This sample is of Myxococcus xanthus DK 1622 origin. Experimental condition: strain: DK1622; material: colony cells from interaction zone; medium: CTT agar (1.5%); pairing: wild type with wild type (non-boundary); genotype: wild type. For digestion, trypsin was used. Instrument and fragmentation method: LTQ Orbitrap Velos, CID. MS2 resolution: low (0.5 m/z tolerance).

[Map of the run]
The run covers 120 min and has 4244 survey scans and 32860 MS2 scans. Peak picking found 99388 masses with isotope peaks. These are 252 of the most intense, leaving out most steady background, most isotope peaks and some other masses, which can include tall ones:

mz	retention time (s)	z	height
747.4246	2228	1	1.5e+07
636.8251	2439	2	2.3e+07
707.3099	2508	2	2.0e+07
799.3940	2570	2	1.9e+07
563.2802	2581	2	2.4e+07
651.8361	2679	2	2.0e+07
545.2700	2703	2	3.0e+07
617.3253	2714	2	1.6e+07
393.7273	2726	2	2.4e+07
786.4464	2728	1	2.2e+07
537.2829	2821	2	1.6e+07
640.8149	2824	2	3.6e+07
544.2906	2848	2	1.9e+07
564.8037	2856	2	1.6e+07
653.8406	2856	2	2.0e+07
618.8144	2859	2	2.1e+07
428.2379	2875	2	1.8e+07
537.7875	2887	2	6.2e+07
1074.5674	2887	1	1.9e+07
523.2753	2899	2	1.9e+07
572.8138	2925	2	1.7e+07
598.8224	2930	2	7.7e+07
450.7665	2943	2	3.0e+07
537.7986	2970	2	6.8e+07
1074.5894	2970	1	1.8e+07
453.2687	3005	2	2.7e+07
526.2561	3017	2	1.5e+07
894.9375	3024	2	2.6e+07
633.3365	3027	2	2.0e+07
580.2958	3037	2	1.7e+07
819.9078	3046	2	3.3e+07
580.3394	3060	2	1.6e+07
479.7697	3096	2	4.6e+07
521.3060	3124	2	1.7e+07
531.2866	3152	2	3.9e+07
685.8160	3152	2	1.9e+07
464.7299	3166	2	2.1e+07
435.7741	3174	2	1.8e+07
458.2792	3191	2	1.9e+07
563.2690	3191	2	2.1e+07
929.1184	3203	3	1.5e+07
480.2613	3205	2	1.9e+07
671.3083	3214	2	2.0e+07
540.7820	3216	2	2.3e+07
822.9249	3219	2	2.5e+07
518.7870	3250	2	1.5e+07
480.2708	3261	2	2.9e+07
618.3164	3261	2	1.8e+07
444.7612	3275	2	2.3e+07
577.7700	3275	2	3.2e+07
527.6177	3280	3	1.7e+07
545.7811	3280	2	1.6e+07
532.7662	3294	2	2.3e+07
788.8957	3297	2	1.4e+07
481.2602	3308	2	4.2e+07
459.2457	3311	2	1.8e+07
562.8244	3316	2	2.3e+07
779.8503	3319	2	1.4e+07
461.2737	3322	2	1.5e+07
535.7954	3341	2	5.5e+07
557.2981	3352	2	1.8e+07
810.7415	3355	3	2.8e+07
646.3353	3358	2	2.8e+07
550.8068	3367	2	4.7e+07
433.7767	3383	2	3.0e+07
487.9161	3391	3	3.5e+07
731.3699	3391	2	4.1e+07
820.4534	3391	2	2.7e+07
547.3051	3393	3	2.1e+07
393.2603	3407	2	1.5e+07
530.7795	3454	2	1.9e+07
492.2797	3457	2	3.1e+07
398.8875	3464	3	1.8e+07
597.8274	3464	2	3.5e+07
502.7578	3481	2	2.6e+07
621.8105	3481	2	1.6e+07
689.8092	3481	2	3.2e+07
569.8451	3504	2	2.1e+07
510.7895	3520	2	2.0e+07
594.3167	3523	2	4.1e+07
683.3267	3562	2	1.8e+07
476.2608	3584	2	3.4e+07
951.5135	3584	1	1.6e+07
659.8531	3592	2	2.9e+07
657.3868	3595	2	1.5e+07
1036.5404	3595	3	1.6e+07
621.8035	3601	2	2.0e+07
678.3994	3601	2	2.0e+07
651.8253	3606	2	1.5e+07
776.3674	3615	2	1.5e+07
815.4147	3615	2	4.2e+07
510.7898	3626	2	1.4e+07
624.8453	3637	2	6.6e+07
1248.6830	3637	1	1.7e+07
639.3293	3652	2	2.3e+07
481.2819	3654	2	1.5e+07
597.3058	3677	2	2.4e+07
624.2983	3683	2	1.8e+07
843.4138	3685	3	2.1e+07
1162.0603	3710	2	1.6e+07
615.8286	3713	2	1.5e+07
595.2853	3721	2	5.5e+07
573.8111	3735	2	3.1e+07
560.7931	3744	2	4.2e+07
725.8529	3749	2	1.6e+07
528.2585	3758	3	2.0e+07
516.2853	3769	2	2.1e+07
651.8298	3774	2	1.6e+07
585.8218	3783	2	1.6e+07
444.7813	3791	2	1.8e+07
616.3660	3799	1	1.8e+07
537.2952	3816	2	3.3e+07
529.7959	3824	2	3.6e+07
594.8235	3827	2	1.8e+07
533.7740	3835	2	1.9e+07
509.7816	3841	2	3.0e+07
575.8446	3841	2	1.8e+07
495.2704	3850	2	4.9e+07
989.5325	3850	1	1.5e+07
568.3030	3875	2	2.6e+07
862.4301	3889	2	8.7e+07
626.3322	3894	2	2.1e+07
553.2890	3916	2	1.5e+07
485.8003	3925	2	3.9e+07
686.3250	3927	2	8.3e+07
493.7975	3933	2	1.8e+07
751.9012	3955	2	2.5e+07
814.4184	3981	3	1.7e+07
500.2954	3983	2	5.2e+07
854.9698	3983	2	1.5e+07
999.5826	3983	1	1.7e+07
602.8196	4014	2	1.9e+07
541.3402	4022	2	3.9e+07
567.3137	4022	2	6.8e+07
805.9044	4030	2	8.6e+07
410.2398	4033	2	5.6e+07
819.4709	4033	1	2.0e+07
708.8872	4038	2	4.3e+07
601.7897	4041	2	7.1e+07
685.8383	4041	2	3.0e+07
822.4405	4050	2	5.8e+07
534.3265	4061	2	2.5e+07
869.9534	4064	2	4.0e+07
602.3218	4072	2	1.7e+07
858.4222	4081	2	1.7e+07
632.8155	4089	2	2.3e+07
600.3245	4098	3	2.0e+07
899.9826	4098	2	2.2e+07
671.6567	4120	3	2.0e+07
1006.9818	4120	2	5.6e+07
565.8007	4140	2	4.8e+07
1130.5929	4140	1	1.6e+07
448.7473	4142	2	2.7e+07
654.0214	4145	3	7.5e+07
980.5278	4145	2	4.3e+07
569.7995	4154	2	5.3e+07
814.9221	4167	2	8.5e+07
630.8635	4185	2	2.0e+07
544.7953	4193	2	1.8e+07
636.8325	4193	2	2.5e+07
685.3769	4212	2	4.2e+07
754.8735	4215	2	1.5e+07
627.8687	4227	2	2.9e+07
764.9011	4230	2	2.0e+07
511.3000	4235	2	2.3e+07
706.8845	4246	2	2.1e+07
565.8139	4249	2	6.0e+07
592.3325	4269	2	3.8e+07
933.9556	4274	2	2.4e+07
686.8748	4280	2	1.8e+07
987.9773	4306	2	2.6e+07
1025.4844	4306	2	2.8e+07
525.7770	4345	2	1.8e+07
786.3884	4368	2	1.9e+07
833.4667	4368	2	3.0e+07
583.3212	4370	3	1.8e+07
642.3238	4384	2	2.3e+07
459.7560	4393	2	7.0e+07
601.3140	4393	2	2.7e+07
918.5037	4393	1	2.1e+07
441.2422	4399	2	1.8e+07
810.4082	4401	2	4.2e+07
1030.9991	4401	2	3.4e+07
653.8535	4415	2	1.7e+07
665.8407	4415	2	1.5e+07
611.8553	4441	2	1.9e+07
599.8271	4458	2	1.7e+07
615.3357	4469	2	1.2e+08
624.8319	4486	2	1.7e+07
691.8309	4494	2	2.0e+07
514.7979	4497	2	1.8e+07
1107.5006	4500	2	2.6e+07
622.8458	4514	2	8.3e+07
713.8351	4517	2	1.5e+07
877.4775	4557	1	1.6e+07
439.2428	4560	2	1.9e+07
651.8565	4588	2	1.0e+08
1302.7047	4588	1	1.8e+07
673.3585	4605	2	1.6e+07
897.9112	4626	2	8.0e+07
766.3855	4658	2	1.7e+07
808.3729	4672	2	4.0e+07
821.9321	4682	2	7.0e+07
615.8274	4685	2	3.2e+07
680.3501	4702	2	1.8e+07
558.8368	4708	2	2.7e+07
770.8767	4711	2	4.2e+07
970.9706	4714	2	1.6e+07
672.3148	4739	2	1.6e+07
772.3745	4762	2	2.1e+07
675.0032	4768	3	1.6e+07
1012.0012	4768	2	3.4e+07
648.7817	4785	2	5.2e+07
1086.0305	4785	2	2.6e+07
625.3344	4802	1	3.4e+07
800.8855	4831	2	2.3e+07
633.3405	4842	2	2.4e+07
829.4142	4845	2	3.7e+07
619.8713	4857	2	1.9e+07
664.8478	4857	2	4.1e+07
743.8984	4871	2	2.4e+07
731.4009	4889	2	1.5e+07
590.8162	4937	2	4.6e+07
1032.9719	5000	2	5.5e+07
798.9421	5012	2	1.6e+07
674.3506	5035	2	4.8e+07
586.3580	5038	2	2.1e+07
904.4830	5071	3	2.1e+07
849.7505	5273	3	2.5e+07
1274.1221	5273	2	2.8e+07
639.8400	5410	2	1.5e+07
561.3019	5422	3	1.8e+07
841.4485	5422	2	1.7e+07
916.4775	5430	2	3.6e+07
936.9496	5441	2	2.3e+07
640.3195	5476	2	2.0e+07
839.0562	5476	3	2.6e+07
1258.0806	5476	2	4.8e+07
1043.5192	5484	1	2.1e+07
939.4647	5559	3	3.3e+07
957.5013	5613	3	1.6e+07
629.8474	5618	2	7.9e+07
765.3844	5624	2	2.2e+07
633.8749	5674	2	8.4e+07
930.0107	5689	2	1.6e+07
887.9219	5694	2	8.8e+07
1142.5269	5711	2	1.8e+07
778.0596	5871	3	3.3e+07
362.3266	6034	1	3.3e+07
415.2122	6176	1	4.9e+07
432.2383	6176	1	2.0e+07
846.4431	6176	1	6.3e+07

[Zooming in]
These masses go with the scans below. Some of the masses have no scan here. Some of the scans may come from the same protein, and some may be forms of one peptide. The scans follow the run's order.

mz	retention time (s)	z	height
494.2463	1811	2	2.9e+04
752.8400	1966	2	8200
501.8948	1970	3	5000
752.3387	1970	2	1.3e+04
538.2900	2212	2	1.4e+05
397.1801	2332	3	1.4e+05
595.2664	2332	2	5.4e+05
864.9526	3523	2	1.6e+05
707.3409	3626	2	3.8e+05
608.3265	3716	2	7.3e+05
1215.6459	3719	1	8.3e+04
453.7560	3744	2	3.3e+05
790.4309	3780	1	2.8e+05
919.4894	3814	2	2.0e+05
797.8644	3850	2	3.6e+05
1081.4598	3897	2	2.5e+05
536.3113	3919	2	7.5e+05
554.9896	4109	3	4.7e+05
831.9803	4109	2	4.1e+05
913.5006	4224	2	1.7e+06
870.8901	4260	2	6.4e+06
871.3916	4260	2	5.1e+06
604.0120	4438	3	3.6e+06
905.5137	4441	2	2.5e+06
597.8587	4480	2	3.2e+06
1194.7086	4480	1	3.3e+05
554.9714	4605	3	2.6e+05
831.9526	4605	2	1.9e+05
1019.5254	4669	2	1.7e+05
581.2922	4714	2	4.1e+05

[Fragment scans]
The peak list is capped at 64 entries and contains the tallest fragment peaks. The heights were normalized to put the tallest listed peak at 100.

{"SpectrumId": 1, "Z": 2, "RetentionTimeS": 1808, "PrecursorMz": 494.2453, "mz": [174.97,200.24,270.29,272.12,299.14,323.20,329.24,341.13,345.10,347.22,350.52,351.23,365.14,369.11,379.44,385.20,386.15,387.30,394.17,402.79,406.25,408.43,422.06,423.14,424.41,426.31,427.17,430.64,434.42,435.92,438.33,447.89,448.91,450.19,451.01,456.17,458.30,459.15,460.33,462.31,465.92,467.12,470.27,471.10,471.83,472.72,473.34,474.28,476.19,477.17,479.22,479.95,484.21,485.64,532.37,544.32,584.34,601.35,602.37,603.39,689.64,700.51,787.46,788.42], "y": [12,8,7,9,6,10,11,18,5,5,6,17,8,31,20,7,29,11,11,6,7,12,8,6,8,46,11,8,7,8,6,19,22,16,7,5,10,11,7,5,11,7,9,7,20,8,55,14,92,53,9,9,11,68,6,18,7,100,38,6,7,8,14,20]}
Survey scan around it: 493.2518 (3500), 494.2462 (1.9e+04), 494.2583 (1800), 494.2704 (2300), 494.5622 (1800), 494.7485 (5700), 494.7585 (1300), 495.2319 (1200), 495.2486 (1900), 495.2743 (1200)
Assignment: EASVGASGGPR
Match confidence: firm, 99%
Protein: TonB family protein (MXAN_1919, Q1DB10)
Fragment annotation:
270.29  b3-H2O
272.12  y2
329.24  y3
386.15  y4
426.31  b5-H2O
427.17  b5-H2O isotope
456.17  y5-NH3
473.34  y5
474.28  y5 isotope
485.64  parent-H2O++
544.32  y6
601.35  y7
700.51  y8
787.46  y9

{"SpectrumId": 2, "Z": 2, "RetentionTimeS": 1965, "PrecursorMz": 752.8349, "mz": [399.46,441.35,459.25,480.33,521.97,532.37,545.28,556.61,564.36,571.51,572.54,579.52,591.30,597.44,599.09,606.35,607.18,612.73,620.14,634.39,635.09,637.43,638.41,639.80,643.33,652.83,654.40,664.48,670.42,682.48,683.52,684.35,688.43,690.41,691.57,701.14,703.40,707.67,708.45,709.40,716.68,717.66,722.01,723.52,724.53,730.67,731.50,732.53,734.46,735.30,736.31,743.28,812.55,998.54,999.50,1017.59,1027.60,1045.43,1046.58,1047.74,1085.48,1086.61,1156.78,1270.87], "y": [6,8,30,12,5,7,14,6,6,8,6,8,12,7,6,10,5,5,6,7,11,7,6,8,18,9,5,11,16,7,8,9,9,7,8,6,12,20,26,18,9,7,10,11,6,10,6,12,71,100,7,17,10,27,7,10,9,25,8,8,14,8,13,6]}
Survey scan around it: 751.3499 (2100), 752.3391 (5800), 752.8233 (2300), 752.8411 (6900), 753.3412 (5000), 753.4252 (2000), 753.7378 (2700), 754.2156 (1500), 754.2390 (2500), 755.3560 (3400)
Assignment: FAEASGEESHPQSK as its M+1 isotope
Match confidence: fair, 80%
Protein: Chaperone protein DnaJ (dnaJ, Q1DEA7), if the peptide is right
Fragment annotation:
441.35  y4-H2O
459.25  y4
545.28  b6-H2O
643.33  y12++
683.52  y6
743.28  parent-H2O++
812.55  y7
998.54  y9
999.50  y9 isotope
1045.43  b10
1046.58  b10 isotope
1085.48  y10
1086.61  y10 isotope

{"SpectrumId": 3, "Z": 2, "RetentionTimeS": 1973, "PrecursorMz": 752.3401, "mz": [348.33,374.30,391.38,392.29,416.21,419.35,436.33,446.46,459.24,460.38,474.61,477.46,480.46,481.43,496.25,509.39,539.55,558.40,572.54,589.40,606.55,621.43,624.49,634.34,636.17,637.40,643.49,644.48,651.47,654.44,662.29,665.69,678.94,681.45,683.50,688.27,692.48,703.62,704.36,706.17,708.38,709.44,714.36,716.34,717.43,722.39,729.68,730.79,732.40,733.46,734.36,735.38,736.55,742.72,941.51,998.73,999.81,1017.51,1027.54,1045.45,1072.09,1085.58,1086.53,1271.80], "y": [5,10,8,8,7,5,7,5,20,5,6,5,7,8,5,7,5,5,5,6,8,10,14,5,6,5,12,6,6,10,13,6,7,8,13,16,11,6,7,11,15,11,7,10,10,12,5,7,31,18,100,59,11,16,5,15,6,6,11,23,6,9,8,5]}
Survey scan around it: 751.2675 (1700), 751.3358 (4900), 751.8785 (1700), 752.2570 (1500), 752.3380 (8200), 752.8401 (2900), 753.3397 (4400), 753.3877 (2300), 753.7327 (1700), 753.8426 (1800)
Assignment: FAEASGEESHPQSK
Match confidence: firm, 99%
Protein: Chaperone protein DnaJ (dnaJ, Q1DEA7)
Fragment annotation:
348.33  b3
391.38  a4
419.35  b4
459.24  y4
460.38  y4 isotope
643.49  y12++
678.94  y13++
683.50  y6
692.48  b7
941.51  y8
998.73  y9
999.81  y9 isotope
1017.51  a10
1027.54  b10-H2O
1045.45  b10
1085.58  y10
1086.53  y10 isotope

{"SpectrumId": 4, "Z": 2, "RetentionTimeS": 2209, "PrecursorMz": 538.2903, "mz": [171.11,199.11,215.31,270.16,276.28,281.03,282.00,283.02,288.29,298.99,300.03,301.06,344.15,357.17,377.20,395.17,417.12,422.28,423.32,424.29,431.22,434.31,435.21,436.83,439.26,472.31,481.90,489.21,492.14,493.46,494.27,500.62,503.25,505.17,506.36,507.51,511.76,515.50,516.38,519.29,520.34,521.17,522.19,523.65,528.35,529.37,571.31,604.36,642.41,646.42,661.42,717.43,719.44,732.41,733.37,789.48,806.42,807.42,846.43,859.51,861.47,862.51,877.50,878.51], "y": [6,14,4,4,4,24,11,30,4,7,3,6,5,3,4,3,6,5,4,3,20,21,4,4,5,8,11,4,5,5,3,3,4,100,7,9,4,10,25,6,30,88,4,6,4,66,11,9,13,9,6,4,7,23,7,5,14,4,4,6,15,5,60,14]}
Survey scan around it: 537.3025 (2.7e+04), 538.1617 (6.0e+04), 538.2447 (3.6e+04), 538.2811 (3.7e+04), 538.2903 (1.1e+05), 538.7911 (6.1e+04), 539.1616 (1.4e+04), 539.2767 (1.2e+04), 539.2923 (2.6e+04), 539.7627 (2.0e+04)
Assignment: VVASDVAGTTR
Match confidence: firm, 99%
Protein: GTPase Der (der, Q1D5X5)
Fragment annotation:
171.11  a2
199.11  b2
270.16  b3
276.28  y2
357.17  b4
377.20  y3
434.31  y4
435.21  y4 isotope
439.26  y9++
472.31  b5
505.17  y5
506.36  y5 isotope
529.37  parent-H2O++
571.31  b6
604.36  y6
642.41  b7
719.44  y7
789.48  y8-NH3
806.42  y8
807.42  y8 isotope
859.51  y9-H2O
877.50  y9
878.51  y9 isotope

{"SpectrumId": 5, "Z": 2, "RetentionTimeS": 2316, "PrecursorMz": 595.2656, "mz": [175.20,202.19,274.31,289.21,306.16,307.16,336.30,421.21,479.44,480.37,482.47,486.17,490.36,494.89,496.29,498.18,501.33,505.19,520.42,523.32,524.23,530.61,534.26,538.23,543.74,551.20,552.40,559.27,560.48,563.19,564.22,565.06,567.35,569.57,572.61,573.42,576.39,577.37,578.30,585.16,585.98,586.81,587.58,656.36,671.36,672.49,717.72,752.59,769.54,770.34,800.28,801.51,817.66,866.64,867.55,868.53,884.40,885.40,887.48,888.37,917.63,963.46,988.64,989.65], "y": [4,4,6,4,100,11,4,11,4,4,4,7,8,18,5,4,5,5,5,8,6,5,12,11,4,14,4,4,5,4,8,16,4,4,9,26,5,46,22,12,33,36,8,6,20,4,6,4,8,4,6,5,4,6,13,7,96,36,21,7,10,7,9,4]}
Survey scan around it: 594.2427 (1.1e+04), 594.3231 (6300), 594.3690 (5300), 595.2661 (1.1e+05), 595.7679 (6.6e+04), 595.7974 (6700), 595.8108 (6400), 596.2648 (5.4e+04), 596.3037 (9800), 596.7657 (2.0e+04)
Assignment: NSTSEHIDMR
Match confidence: firm, 99%
Protein: Penicillin-binding protein activator LpoB (MXAN_5684, Q1D0K1)
Fragment annotation:
175.20  y1
202.19  b2
289.21  y2-NH3
306.16  y2
336.30  y5++
421.21  y3
494.89  y8++
534.26  y4
538.23  y9++
585.98  parent-H2O++
656.36  b6
671.36  y5
672.49  y5 isotope
884.40  b8
885.40  b8 isotope
887.48  y7
888.37  y7 isotope
988.64  y8
989.65  y8 isotope

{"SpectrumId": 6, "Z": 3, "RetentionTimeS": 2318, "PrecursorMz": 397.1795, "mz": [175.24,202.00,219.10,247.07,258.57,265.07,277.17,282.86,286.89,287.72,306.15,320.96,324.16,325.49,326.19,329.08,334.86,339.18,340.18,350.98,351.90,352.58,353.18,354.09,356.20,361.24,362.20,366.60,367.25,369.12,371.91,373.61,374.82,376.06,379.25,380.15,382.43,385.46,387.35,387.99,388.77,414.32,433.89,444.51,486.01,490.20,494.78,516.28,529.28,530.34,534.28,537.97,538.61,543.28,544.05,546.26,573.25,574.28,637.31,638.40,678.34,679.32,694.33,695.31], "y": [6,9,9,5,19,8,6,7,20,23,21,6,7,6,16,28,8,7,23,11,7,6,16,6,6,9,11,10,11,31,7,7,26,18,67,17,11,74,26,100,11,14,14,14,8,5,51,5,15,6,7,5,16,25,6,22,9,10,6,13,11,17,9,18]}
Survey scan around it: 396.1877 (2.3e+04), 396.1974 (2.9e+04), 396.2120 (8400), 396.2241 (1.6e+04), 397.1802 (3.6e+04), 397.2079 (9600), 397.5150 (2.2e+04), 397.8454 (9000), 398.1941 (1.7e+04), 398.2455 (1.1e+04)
The same neutral mass as scan 5, in a different charge state and at about the same time. Recurring here: scan 5's b2, y1, y2, y4, y8++ and y9++.
Assignment: NSTSEHIDMR
Match confidence: firm, 98%
Protein: Penicillin-binding protein activator LpoB (MXAN_5684, Q1D0K1)
Fragment annotation:
175.24  y1
202.00  b2
306.15  y2
385.46  b7++
444.51  y7++
494.78  y8++
516.28  y4-H2O
534.28  y4
538.61  y9++

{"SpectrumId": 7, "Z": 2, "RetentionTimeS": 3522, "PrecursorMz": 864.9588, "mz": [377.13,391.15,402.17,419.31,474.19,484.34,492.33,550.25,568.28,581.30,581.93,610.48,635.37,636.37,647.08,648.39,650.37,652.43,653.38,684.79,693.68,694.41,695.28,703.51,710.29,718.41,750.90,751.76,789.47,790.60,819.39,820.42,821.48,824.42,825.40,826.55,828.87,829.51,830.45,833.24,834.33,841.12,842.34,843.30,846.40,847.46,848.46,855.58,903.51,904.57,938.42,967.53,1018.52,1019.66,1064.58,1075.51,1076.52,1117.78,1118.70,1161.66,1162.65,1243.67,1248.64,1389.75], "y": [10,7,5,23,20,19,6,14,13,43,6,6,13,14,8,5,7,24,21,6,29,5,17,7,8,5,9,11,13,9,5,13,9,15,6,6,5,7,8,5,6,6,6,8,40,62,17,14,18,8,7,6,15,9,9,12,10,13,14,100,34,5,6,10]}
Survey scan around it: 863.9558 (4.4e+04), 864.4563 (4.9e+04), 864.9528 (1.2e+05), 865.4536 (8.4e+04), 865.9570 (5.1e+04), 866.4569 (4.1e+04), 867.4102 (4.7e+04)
Assignment: LLDHMVDNHPAPIVR as its M+2 isotope
Match confidence: firm, 99%
Protein: GTPase Der (der, Q1D5X5)
Fragment annotation:
484.34  y4
635.37  y6-NH3
652.43  y6
693.68  y12++
750.90  y13++
789.47  y7
790.60  y7 isotope
824.42  b7
825.40  b7 isotope
903.51  y8
904.57  y8 isotope
938.42  b8
1018.52  y9
1019.66  y9 isotope
1075.51  b9
1076.52  b9 isotope
1243.67  b11
1248.64  y11

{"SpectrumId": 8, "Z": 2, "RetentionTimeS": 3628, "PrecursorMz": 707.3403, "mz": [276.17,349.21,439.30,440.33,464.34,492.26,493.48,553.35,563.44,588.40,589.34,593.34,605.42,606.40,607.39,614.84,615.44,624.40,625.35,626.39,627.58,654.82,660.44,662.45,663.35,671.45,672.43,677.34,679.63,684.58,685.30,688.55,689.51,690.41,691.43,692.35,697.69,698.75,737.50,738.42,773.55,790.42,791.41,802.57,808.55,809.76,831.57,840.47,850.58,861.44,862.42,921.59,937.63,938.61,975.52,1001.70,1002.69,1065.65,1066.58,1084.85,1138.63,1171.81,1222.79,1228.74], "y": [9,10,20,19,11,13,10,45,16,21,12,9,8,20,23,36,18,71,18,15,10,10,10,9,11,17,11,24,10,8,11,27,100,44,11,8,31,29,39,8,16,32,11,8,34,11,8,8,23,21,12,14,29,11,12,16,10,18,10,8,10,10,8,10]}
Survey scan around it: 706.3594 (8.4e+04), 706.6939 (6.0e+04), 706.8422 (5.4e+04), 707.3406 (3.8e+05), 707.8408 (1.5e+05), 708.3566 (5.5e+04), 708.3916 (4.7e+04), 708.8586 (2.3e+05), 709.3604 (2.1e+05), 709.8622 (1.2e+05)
Assignment: GQYQEALANYTR
Match confidence: firm, 99%
Protein: TPR domain protein (MXAN_5924, Q1CZW2)
Fragment annotation:
276.17  y2
349.21  b3
439.30  y3
553.35  y4
588.40  b5-H2O
606.40  b5 or y5-H2O
607.39  y5-NH3
614.84  y10++
624.40  y5
625.35  y5 isotope
660.44  b6-NH3
677.34  b6
737.50  y6
738.42  y6 isotope
790.42  b7
791.41  b7 isotope
808.55  y7
861.44  b8
862.42  b8 isotope
937.63  y8
938.61  y8 isotope
975.52  b9
1065.65  y9
1066.58  y9 isotope
1138.63  b10
1228.74  y10

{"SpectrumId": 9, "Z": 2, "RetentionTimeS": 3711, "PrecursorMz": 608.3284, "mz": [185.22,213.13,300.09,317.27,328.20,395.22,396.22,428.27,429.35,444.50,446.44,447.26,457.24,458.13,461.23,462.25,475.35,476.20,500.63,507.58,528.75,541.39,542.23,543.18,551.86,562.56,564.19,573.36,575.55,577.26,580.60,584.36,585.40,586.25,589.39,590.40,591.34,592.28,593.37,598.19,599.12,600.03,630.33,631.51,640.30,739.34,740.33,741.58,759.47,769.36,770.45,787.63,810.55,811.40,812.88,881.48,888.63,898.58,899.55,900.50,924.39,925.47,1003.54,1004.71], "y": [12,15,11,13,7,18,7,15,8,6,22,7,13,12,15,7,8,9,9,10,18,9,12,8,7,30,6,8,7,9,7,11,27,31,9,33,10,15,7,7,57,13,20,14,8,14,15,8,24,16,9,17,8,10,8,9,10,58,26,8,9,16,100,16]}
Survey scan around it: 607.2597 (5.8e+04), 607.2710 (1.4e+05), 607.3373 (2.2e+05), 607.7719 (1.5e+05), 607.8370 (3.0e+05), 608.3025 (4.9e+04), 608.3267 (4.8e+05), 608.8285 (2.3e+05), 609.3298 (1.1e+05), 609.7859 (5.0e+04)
Assignment: LVDEGEELLAK
Match confidence: firm, 98%
Protein: TPR domain protein (MXAN_5924, Q1CZW2)
Fragment annotation:
185.22  a2
213.13  b2
300.09  a3
328.20  b3
444.50  y4
457.24  b4
551.86  y10++
573.36  y5
599.12  parent-H2O++
759.47  y7
888.63  y8
1003.54  y9
1004.71  y9 isotope

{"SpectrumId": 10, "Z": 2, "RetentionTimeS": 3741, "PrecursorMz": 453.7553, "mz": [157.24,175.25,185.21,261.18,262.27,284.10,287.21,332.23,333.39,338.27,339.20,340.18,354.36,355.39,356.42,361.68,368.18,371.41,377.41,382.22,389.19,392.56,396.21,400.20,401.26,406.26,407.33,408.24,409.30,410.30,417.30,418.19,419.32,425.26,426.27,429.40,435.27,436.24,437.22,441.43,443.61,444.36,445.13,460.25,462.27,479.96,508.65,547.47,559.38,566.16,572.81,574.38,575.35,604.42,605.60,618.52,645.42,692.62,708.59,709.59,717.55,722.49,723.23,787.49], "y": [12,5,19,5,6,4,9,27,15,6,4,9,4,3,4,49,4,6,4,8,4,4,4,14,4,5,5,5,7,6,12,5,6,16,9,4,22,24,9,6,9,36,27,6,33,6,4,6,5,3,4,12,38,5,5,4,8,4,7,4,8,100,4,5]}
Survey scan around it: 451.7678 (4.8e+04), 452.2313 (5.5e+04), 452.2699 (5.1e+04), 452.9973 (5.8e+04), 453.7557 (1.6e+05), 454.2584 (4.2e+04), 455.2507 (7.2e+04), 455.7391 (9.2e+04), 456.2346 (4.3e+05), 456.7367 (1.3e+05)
Assignment: ALFLEASR
Match confidence: firm, 99%
Protein: Lipoprotein (MXAN_4831, Q1D2Y1)
Fragment annotation:
157.24  a2 or y1-H2O
175.25  y1
185.21  b2
262.27  y2
332.23  b3
361.68  y6++
417.30  a4
462.27  y4
574.38  b5
575.35  y5
645.42  b6
722.49  y6

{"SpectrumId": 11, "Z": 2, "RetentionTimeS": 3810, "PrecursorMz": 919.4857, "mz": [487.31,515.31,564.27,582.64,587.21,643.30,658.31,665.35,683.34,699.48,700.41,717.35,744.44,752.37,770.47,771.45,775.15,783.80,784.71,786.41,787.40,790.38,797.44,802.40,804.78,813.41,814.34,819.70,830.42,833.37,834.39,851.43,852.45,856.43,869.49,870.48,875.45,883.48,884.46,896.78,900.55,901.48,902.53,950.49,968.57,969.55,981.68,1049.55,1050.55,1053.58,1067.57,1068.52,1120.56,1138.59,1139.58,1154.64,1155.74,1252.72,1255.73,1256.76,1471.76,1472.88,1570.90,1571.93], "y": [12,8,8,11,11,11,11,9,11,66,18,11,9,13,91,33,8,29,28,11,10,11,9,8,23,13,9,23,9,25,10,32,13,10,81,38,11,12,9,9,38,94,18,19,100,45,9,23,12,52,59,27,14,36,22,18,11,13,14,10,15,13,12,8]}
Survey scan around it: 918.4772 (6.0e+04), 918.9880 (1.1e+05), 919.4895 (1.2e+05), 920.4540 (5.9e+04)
Assignment: EHVTDTSVVVAPDLGAVK as its M+1 isotope
Match confidence: firm, 99%
Protein: ribose-phosphate diphosphokinase (MXAN_7156, Q1CWF4)
Fragment annotation:
487.31  y5
564.27  b5-H2O
665.35  b6-H2O
683.34  b6
699.48  y7
700.41  y7 isotope
752.37  b7-H2O
770.47  y8
771.45  y8 isotope
851.43  b8-H2O
852.45  b8-H2O isotope
869.49  y9
870.48  y9 isotope
950.49  b9-H2O
968.57  y10
969.55  y10 isotope
1049.55  b10-H2O
1050.55  b10-H2O isotope
1067.57  b10 or y11
1120.56  b11-H2O
1138.59  b11
1139.58  b11 isotope
1154.64  y12
1155.74  y12 isotope
1255.73  y13
1256.76  y13 isotope
1471.76  y15
1472.88  y15 isotope
1570.90  y16
1571.93  y16 isotope

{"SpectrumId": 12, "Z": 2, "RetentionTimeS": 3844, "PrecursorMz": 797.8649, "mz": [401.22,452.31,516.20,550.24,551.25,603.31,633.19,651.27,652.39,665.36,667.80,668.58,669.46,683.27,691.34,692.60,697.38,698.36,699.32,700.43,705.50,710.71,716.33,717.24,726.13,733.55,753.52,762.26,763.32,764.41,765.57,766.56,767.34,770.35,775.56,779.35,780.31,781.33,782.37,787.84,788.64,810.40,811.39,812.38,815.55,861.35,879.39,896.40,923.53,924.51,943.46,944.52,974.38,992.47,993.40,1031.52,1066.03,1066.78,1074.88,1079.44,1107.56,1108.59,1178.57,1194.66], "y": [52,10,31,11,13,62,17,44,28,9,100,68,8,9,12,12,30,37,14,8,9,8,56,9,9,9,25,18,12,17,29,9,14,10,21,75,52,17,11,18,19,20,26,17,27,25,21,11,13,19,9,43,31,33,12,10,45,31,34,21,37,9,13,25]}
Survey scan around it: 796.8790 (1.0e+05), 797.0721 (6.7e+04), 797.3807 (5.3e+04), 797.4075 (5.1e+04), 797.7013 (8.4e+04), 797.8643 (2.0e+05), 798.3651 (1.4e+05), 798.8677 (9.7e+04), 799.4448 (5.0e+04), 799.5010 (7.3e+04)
Assignment: EASEAYEVLSDPER
Match confidence: firm, 99%
Protein: Chaperone protein DnaJ (dnaJ, Q1DEA7)
Fragment annotation:
401.22  y3
516.20  y4
603.31  y5
633.19  b6-H2O
651.27  b6
716.33  y6
717.24  y6 isotope
733.55  y13++
762.26  b7-H2O
815.55  y7
861.35  b8-H2O
879.39  b8
944.52  y8
992.47  b9
993.40  b9 isotope
1079.44  b10
1107.56  y9
1108.59  y9 isotope
1178.57  y10
1194.66  b11

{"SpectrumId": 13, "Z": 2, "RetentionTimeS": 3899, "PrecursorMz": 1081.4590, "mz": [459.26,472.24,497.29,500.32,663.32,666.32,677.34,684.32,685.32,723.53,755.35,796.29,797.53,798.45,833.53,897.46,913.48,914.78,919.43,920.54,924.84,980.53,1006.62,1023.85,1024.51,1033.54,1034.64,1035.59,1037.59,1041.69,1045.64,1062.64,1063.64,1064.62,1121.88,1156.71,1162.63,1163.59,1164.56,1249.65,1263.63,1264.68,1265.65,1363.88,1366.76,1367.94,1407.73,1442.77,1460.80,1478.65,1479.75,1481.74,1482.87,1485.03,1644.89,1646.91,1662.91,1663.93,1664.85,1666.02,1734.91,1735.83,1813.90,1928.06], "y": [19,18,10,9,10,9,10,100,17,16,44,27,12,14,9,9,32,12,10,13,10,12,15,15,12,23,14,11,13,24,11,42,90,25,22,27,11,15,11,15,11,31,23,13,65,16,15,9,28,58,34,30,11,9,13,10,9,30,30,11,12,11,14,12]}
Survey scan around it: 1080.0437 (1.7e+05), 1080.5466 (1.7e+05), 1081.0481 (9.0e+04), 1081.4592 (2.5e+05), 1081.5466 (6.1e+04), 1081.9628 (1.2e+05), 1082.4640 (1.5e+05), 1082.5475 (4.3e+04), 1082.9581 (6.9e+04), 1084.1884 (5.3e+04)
Assignment: EGSDEYDPLDQGTAPDAERP
Match confidence: firm, 99%
Protein: Thioester reductase (TE) domain-containing protein (MXAN_3020, Q1D7Z4)
Fragment annotation:
472.24  y4
500.32  b5-H2O
663.32  b6-H2O
666.32  y6-H2O
684.32  y6
685.32  y6 isotope
755.35  y7
796.29  b7
913.48  y9
1006.62  b9
1041.69  y10
1156.71  y11
1249.65  b11
1366.76  y13
1367.94  y13 isotope
1407.73  b13
1478.65  b14
1479.75  b14 isotope
1481.74  y14
1482.87  y14 isotope
1644.89  y15

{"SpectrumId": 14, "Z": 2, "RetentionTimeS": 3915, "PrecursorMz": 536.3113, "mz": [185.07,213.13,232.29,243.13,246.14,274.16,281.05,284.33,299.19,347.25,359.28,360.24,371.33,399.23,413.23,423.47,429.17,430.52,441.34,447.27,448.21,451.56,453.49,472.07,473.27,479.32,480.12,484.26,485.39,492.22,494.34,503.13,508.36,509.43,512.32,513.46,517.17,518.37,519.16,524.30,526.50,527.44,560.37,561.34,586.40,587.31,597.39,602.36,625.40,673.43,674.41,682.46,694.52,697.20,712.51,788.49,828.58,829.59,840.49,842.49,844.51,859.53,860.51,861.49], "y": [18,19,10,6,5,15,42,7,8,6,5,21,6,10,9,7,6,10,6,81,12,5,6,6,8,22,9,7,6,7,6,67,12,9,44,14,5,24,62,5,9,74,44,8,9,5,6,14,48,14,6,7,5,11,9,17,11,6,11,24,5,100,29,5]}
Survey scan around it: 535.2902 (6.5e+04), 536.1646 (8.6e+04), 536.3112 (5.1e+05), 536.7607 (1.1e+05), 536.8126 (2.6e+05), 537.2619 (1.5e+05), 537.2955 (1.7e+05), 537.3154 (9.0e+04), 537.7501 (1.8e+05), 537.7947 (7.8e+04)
Assignment: LVADLLSQGR
Match confidence: firm, 99%
Protein: ribose-phosphate diphosphokinase (MXAN_7156, Q1CWF4)
Fragment annotation:
213.13  b2
232.29  y2
281.05  y5++
284.33  b3
360.24  y3
371.33  a4
399.23  b4
429.17  y4-H2O
430.52  y8++
447.27  y4
448.21  y4 isotope
494.34  b5-H2O
512.32  b5
513.46  b5 isotope
527.44  parent-H2O++
560.37  y5
561.34  y5 isotope
597.39  a6
625.40  b6
673.43  y6
674.41  y6 isotope
694.52  b7-H2O
712.51  b7
788.49  y7
840.49  b8
842.49  y8-NH3
859.53  y8
860.51  y8 isotope

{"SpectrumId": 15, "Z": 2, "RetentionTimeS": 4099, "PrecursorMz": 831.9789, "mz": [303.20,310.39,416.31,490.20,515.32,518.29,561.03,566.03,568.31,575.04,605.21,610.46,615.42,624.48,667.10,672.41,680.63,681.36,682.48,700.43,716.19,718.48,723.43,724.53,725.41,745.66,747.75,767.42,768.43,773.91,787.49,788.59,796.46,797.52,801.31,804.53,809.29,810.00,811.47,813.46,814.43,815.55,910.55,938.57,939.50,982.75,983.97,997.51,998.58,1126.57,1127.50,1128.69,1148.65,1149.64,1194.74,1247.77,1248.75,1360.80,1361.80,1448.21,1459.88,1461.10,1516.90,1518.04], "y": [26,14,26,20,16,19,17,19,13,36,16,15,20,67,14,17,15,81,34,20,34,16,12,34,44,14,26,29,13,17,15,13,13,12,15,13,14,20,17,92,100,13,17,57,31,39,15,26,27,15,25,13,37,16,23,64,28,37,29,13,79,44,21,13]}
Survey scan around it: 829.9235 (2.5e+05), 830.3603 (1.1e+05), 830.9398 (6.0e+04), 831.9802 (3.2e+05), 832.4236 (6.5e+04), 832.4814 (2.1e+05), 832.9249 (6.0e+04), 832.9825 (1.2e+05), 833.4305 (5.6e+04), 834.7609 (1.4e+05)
Assignment: SQPRPDGSLPIVLVGK
Match confidence: firm, 99%
Protein: Penicillin-binding protein activator LpoB (MXAN_5684, Q1D0K1)
Fragment annotation:
303.20  y3
416.31  y4
515.32  y5
518.29  b10++
575.04  b11++
610.46  y6-H2O
624.48  b12++
667.10  y13-H2O++
681.36  b6
682.48  b6 isotope
724.53  y14++
725.41  y7
910.55  a9
938.57  b9
939.50  b9 isotope
982.75  y10
1148.65  b11
1149.64  b11 isotope
1194.74  y12
1247.77  b12
1248.75  b12 isotope
1360.80  b13
1361.80  b13 isotope
1459.88  b14
1516.90  b15
1518.04  b15 isotope

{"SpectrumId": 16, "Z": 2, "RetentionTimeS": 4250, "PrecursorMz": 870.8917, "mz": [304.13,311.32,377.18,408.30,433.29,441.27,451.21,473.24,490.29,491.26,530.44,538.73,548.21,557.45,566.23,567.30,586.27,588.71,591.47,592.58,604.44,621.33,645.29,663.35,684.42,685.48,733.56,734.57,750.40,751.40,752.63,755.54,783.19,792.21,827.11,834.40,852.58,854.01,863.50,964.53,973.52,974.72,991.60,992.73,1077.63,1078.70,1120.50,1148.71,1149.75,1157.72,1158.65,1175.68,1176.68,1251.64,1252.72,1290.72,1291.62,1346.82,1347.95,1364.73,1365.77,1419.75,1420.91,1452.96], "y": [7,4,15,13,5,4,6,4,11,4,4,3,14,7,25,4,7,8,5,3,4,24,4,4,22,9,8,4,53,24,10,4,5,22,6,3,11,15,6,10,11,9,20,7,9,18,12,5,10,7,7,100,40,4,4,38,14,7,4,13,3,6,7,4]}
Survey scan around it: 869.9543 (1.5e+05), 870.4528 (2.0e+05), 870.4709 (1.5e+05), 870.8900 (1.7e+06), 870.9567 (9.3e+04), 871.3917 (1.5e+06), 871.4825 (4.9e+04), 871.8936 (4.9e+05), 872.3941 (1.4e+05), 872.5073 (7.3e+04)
Assignment: GTYEDPNTIEMLSDR
Match confidence: firm, 99%
Protein: Penicillin-binding protein activator LpoB (MXAN_5684, Q1D0K1)
Fragment annotation:
304.13  b3-H2O
377.18  y3
433.29  b4-H2O
451.21  b4
473.24  y4-NH3
490.29  y4
491.26  y4 isotope
548.21  b5-H2O
566.23  b5
567.30  b5 isotope
621.33  y5
645.29  b6-H2O
663.35  b6
750.40  y6
751.40  y6 isotope
792.21  y13++
863.50  y7
964.53  y8
973.52  b9-H2O
991.60  b9
992.73  b9 isotope
1078.70  y9
1120.50  b10
1157.72  y10-H2O
1158.65  y10-NH3
1175.68  y10
1176.68  y10 isotope
1251.64  b11
1290.72  y11
1291.62  y11 isotope
1364.73  b12
1365.77  b12 isotope
1419.75  y12
1420.91  y12 isotope

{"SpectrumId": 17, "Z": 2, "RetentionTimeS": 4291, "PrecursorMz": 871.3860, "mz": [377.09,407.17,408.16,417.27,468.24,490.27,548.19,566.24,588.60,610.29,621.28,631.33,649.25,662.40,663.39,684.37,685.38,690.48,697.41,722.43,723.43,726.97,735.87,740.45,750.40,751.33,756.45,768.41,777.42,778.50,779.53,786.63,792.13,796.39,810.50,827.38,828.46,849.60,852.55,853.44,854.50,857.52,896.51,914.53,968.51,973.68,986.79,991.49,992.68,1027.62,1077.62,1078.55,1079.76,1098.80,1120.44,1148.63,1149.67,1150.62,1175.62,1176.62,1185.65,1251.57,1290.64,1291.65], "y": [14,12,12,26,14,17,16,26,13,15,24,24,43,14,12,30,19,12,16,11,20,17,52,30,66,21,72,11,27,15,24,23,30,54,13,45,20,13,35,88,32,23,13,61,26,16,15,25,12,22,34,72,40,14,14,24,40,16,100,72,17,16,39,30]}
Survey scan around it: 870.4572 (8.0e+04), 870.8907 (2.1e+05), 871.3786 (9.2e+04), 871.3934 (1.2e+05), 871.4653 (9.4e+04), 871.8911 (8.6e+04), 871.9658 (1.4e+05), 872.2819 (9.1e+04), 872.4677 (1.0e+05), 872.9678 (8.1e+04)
Assignment: GTYEDPNTIEMLSDR as its M+1 isotope
Match confidence: good, 90%
Protein: Penicillin-binding protein activator LpoB (MXAN_5684, Q1D0K1)
Fragment annotation:
377.09  y3
490.27  y4
548.19  b5-H2O
566.24  b5
588.60  y10++
621.28  y5
750.40  y6
751.33  y6 isotope
777.42  b7
778.50  b7 isotope
792.13  y13++
991.49  b9
992.68  b9 isotope
1078.55  y9
1120.44  b10
1175.62  y10
1176.62  y10 isotope
1251.57  b11
1290.64  y11
1291.65  y11 isotope

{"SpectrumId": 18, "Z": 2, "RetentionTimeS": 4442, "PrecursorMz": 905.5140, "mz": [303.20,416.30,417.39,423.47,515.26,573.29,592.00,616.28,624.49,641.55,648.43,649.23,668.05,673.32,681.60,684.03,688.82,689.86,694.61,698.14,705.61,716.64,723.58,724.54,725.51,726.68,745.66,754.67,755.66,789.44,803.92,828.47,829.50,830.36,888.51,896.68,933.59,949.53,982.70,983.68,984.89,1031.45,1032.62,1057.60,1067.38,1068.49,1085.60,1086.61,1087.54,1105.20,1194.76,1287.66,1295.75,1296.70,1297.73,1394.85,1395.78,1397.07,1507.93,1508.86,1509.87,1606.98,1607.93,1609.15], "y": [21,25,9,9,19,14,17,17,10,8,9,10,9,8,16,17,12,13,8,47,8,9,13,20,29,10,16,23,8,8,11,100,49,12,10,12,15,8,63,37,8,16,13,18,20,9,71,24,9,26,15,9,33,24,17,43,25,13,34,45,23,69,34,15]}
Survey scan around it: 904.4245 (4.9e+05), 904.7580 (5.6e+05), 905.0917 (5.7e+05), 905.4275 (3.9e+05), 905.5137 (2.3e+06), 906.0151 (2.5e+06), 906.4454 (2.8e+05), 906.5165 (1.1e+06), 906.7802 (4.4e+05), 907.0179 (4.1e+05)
Against scan 15, the neutral mass is about 147.07 Da heavier. Shared peaks include that scan's y3, y4, y7, y10, y12 and y14++. Moved by the same mass, divided by the ion's charge: scan 15's b6 to 828.47 (b7 here), b9 to 1085.60 (b10 here), b10++ to 592.00 (b11++ here), b11 to 1295.75 (b12 here), b11++ to 648.43 (b12++ here).
Assignment: FSQPRPDGSLPIVLVGK
Match confidence: firm, 99%
Protein: Penicillin-binding protein activator LpoB (MXAN_5684, Q1D0K1)
Fragment annotation:
303.20  y3
416.30  y4
417.39  y4 isotope
592.00  b11++
616.28  b5
648.43  b12++
698.14  b13++
724.54  y14++
725.51  y7
726.68  y7 isotope
754.67  b14++
828.47  b7
829.50  b7 isotope
896.68  parent-H2O++
982.70  y10
983.68  y10 isotope
1057.60  a10
1085.60  b10
1086.61  b10 isotope
1194.76  y12
1295.75  b12
1296.70  b12 isotope
1394.85  b13
1395.78  b13 isotope
1507.93  b14
1606.98  b15
1607.93  b15 isotope

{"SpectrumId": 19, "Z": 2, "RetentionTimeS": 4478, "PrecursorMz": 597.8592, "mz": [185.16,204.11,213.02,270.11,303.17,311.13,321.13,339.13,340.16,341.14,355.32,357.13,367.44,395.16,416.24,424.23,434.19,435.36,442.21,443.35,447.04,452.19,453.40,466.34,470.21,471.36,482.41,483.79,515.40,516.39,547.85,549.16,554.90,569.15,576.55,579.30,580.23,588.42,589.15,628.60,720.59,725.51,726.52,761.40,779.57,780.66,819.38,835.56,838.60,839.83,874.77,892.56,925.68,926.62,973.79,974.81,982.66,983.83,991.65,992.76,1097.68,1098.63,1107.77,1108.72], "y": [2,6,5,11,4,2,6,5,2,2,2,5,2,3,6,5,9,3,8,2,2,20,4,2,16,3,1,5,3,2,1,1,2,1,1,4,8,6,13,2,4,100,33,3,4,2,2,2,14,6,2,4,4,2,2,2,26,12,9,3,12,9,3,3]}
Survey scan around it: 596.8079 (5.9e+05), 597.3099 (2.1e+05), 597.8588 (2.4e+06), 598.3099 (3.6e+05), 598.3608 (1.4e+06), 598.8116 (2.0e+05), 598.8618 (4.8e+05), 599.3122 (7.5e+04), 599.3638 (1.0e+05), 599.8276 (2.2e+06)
Relative to scan 15, this peptide measures about 468.24 Da lighter. Shared peaks include scan 15's y3, y4, y5, y7 and y10. Shifted by that mass: scan 15's b6 to 213.02 (b2 here), b9 to 470.21 (b5 here), b12 to 779.57 (b8 here), b13 to 892.56 (b9 here), b14 to 991.65 (b10 here).
Assignment: PDGSLPIVLVGK
Match confidence: firm, 99%
Protein: Penicillin-binding protein activator LpoB (MXAN_5684, Q1D0K1)
Fragment annotation:
204.11  y2
213.02  b2
270.11  b3
303.17  y3
339.13  b4-H2O
357.13  b4
416.24  y4
442.21  a5
452.19  b5-H2O
470.21  b5
471.36  b5 isotope
515.40  y5
589.15  parent-H2O++
725.51  y7
726.52  y7 isotope
761.40  b8-H2O
779.57  b8
780.66  b8 isotope
838.60  y8
892.56  b9
925.68  y9
926.62  y9 isotope
982.66  y10
983.83  y10 isotope
991.65  b10
992.76  b10 isotope
1097.68  y11
1098.63  y11 isotope

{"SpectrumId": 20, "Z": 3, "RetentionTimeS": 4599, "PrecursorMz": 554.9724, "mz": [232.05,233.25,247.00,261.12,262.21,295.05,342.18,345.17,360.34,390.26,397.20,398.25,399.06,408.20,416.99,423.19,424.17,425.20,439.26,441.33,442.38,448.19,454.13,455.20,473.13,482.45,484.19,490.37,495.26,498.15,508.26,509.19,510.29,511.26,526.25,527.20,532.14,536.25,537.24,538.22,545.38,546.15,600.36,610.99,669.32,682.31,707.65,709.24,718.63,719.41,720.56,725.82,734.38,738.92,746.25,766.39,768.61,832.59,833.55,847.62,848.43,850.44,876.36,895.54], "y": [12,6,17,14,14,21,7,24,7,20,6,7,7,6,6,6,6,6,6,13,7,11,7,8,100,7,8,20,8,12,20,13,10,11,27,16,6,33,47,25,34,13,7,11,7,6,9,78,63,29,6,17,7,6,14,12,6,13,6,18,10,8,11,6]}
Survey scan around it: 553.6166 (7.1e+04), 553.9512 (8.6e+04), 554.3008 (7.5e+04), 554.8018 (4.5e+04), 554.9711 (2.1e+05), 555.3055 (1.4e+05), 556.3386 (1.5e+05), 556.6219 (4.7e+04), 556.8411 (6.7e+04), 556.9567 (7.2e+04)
Assignment: MDPVLLVGTASPHLGR
Match confidence: good, 85%
Protein: ribose-phosphate diphosphokinase (MXAN_7156, Q1CWF4)
Fragment annotation:
232.05  y2
247.00  b2
345.17  y3
448.19  y9++
473.13  y14+++
482.45  y4
490.37  b10-H2O++
498.15  y10++
545.38  y11-H2O++
610.99  y12++
669.32  b6
707.65  b14-H2O++
709.24  y14++
766.39  y15++
768.61  b7
895.54  y9

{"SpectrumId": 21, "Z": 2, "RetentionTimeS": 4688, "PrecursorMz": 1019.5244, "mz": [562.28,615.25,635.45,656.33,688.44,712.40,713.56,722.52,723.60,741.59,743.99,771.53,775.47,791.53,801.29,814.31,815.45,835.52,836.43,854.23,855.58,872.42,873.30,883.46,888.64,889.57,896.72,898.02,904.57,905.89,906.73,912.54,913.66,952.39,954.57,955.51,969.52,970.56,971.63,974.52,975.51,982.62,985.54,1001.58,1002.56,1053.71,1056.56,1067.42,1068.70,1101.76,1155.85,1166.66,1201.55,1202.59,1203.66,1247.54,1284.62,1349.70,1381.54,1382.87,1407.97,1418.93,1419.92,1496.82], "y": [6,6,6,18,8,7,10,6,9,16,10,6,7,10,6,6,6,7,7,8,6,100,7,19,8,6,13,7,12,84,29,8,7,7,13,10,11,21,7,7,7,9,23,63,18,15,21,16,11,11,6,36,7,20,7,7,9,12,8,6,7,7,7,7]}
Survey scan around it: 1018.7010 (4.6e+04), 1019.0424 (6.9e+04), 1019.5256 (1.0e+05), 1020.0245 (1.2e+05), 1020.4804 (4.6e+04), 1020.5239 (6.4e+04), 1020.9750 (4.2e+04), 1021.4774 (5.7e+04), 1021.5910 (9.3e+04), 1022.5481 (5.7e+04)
Assignment: VPSEEVIEVAIPGGVDNGTR
Match confidence: good, 90%
Protein: Chaperone protein DnaJ (dnaJ, Q1DEA7)
Fragment annotation:
562.28  y5
775.47  y8
872.42  y9
873.30  y9 isotope
883.46  b8
912.54  y18-H2O++
954.57  a9
982.62  b9
985.54  y10
1053.71  b10
1056.56  y11
1166.66  b11
1284.62  y13
1496.82  y15

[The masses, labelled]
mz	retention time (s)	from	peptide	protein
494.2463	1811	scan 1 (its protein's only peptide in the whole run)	EASVGASGGPR	TonB family protein (Q1DB10) (rests on one peptide)
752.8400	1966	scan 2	FAEASGEESHPQSK as its M+1 isotope (uncertain)	dnaJ, if the peptide is right
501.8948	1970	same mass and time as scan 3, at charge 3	FAEASGEESHPQSK	dnaJ
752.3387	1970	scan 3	FAEASGEESHPQSK	dnaJ
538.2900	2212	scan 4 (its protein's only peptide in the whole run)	VVASDVAGTTR	der (rests on one peptide)
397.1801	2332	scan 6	NSTSEHIDMR	Penicillin-binding protein activator LpoB (Q1D0K1)
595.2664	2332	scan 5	NSTSEHIDMR	Penicillin-binding protein activator LpoB (Q1D0K1)
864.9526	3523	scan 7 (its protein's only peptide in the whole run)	LLDHMVDNHPAPIVR as its M+2 isotope	der (rests on one peptide)
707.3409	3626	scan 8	GQYQEALANYTR	TPR domain protein (Q1CZW2)
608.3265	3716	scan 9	LVDEGEELLAK	TPR domain protein (Q1CZW2)
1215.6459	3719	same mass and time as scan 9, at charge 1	LVDEGEELLAK	TPR domain protein (Q1CZW2)
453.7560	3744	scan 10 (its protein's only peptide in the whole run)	ALFLEASR	Lipoprotein (Q1D2Y1) (rests on one peptide)
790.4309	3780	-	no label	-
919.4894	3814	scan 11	EHVTDTSVVVAPDLGAVK as its M+1 isotope	ribose-phosphate diphosphokinase (Q1CWF4)
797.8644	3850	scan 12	EASEAYEVLSDPER	dnaJ
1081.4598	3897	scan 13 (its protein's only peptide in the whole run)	EGSDEYDPLDQGTAPDAERP	Thioester reductase (TE) domain-containing protein (Q1D7Z4) (rests on one peptide)
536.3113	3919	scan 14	LVADLLSQGR	ribose-phosphate diphosphokinase (Q1CWF4)
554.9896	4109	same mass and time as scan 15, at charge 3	SQPRPDGSLPIVLVGK	Penicillin-binding protein activator LpoB (Q1D0K1)
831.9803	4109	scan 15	SQPRPDGSLPIVLVGK	Penicillin-binding protein activator LpoB (Q1D0K1)
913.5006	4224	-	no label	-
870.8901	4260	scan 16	GTYEDPNTIEMLSDR	Penicillin-binding protein activator LpoB (Q1D0K1)
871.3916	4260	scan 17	GTYEDPNTIEMLSDR as its M+1 isotope	Penicillin-binding protein activator LpoB (Q1D0K1)
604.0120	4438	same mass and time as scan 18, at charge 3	FSQPRPDGSLPIVLVGK	Penicillin-binding protein activator LpoB (Q1D0K1)
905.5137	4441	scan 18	FSQPRPDGSLPIVLVGK	Penicillin-binding protein activator LpoB (Q1D0K1)
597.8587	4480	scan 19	PDGSLPIVLVGK	Penicillin-binding protein activator LpoB (Q1D0K1)
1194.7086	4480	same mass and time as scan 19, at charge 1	PDGSLPIVLVGK	Penicillin-binding protein activator LpoB (Q1D0K1)
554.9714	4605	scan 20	MDPVLLVGTASPHLGR	ribose-phosphate diphosphokinase (Q1CWF4)
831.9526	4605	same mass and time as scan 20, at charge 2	MDPVLLVGTASPHLGR	ribose-phosphate diphosphokinase (Q1CWF4)
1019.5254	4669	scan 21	VPSEEVIEVAIPGGVDNGTR	dnaJ
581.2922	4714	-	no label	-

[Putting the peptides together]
- Scans 3, 12 and 21: 3 peptides of Chaperone protein DnaJ (dnaJ, Q1DEA7). These scans cover residues 54-67, 213-232 and 351-364 of its 375 residues. Scan 2 may belong here too.
- Scans 4 and 7: 2 peptides of GTPase Der (der, Q1D5X5). These scans cover residues 208-218 and 369-383 of its 459 residues.
- Scans 5, 6, 15, 16, 17, 18 and 19: 5 peptides of Penicillin-binding protein activator LpoB (MXAN_5684, Q1D0K1). These scans cover residues 28-42, 65-81 and 84-93 of its 202 residues.
- Scans 8 and 9: 2 peptides of TPR domain protein (MXAN_5924, Q1CZW2). These scans cover residues 340-362 of its 446 residues.
- Scans 11, 14 and 20: 3 peptides of ribose-phosphate diphosphokinase (MXAN_7156, Q1CWF4). These scans cover residues 4-19, 113-122 and 159-176 of its 301 residues.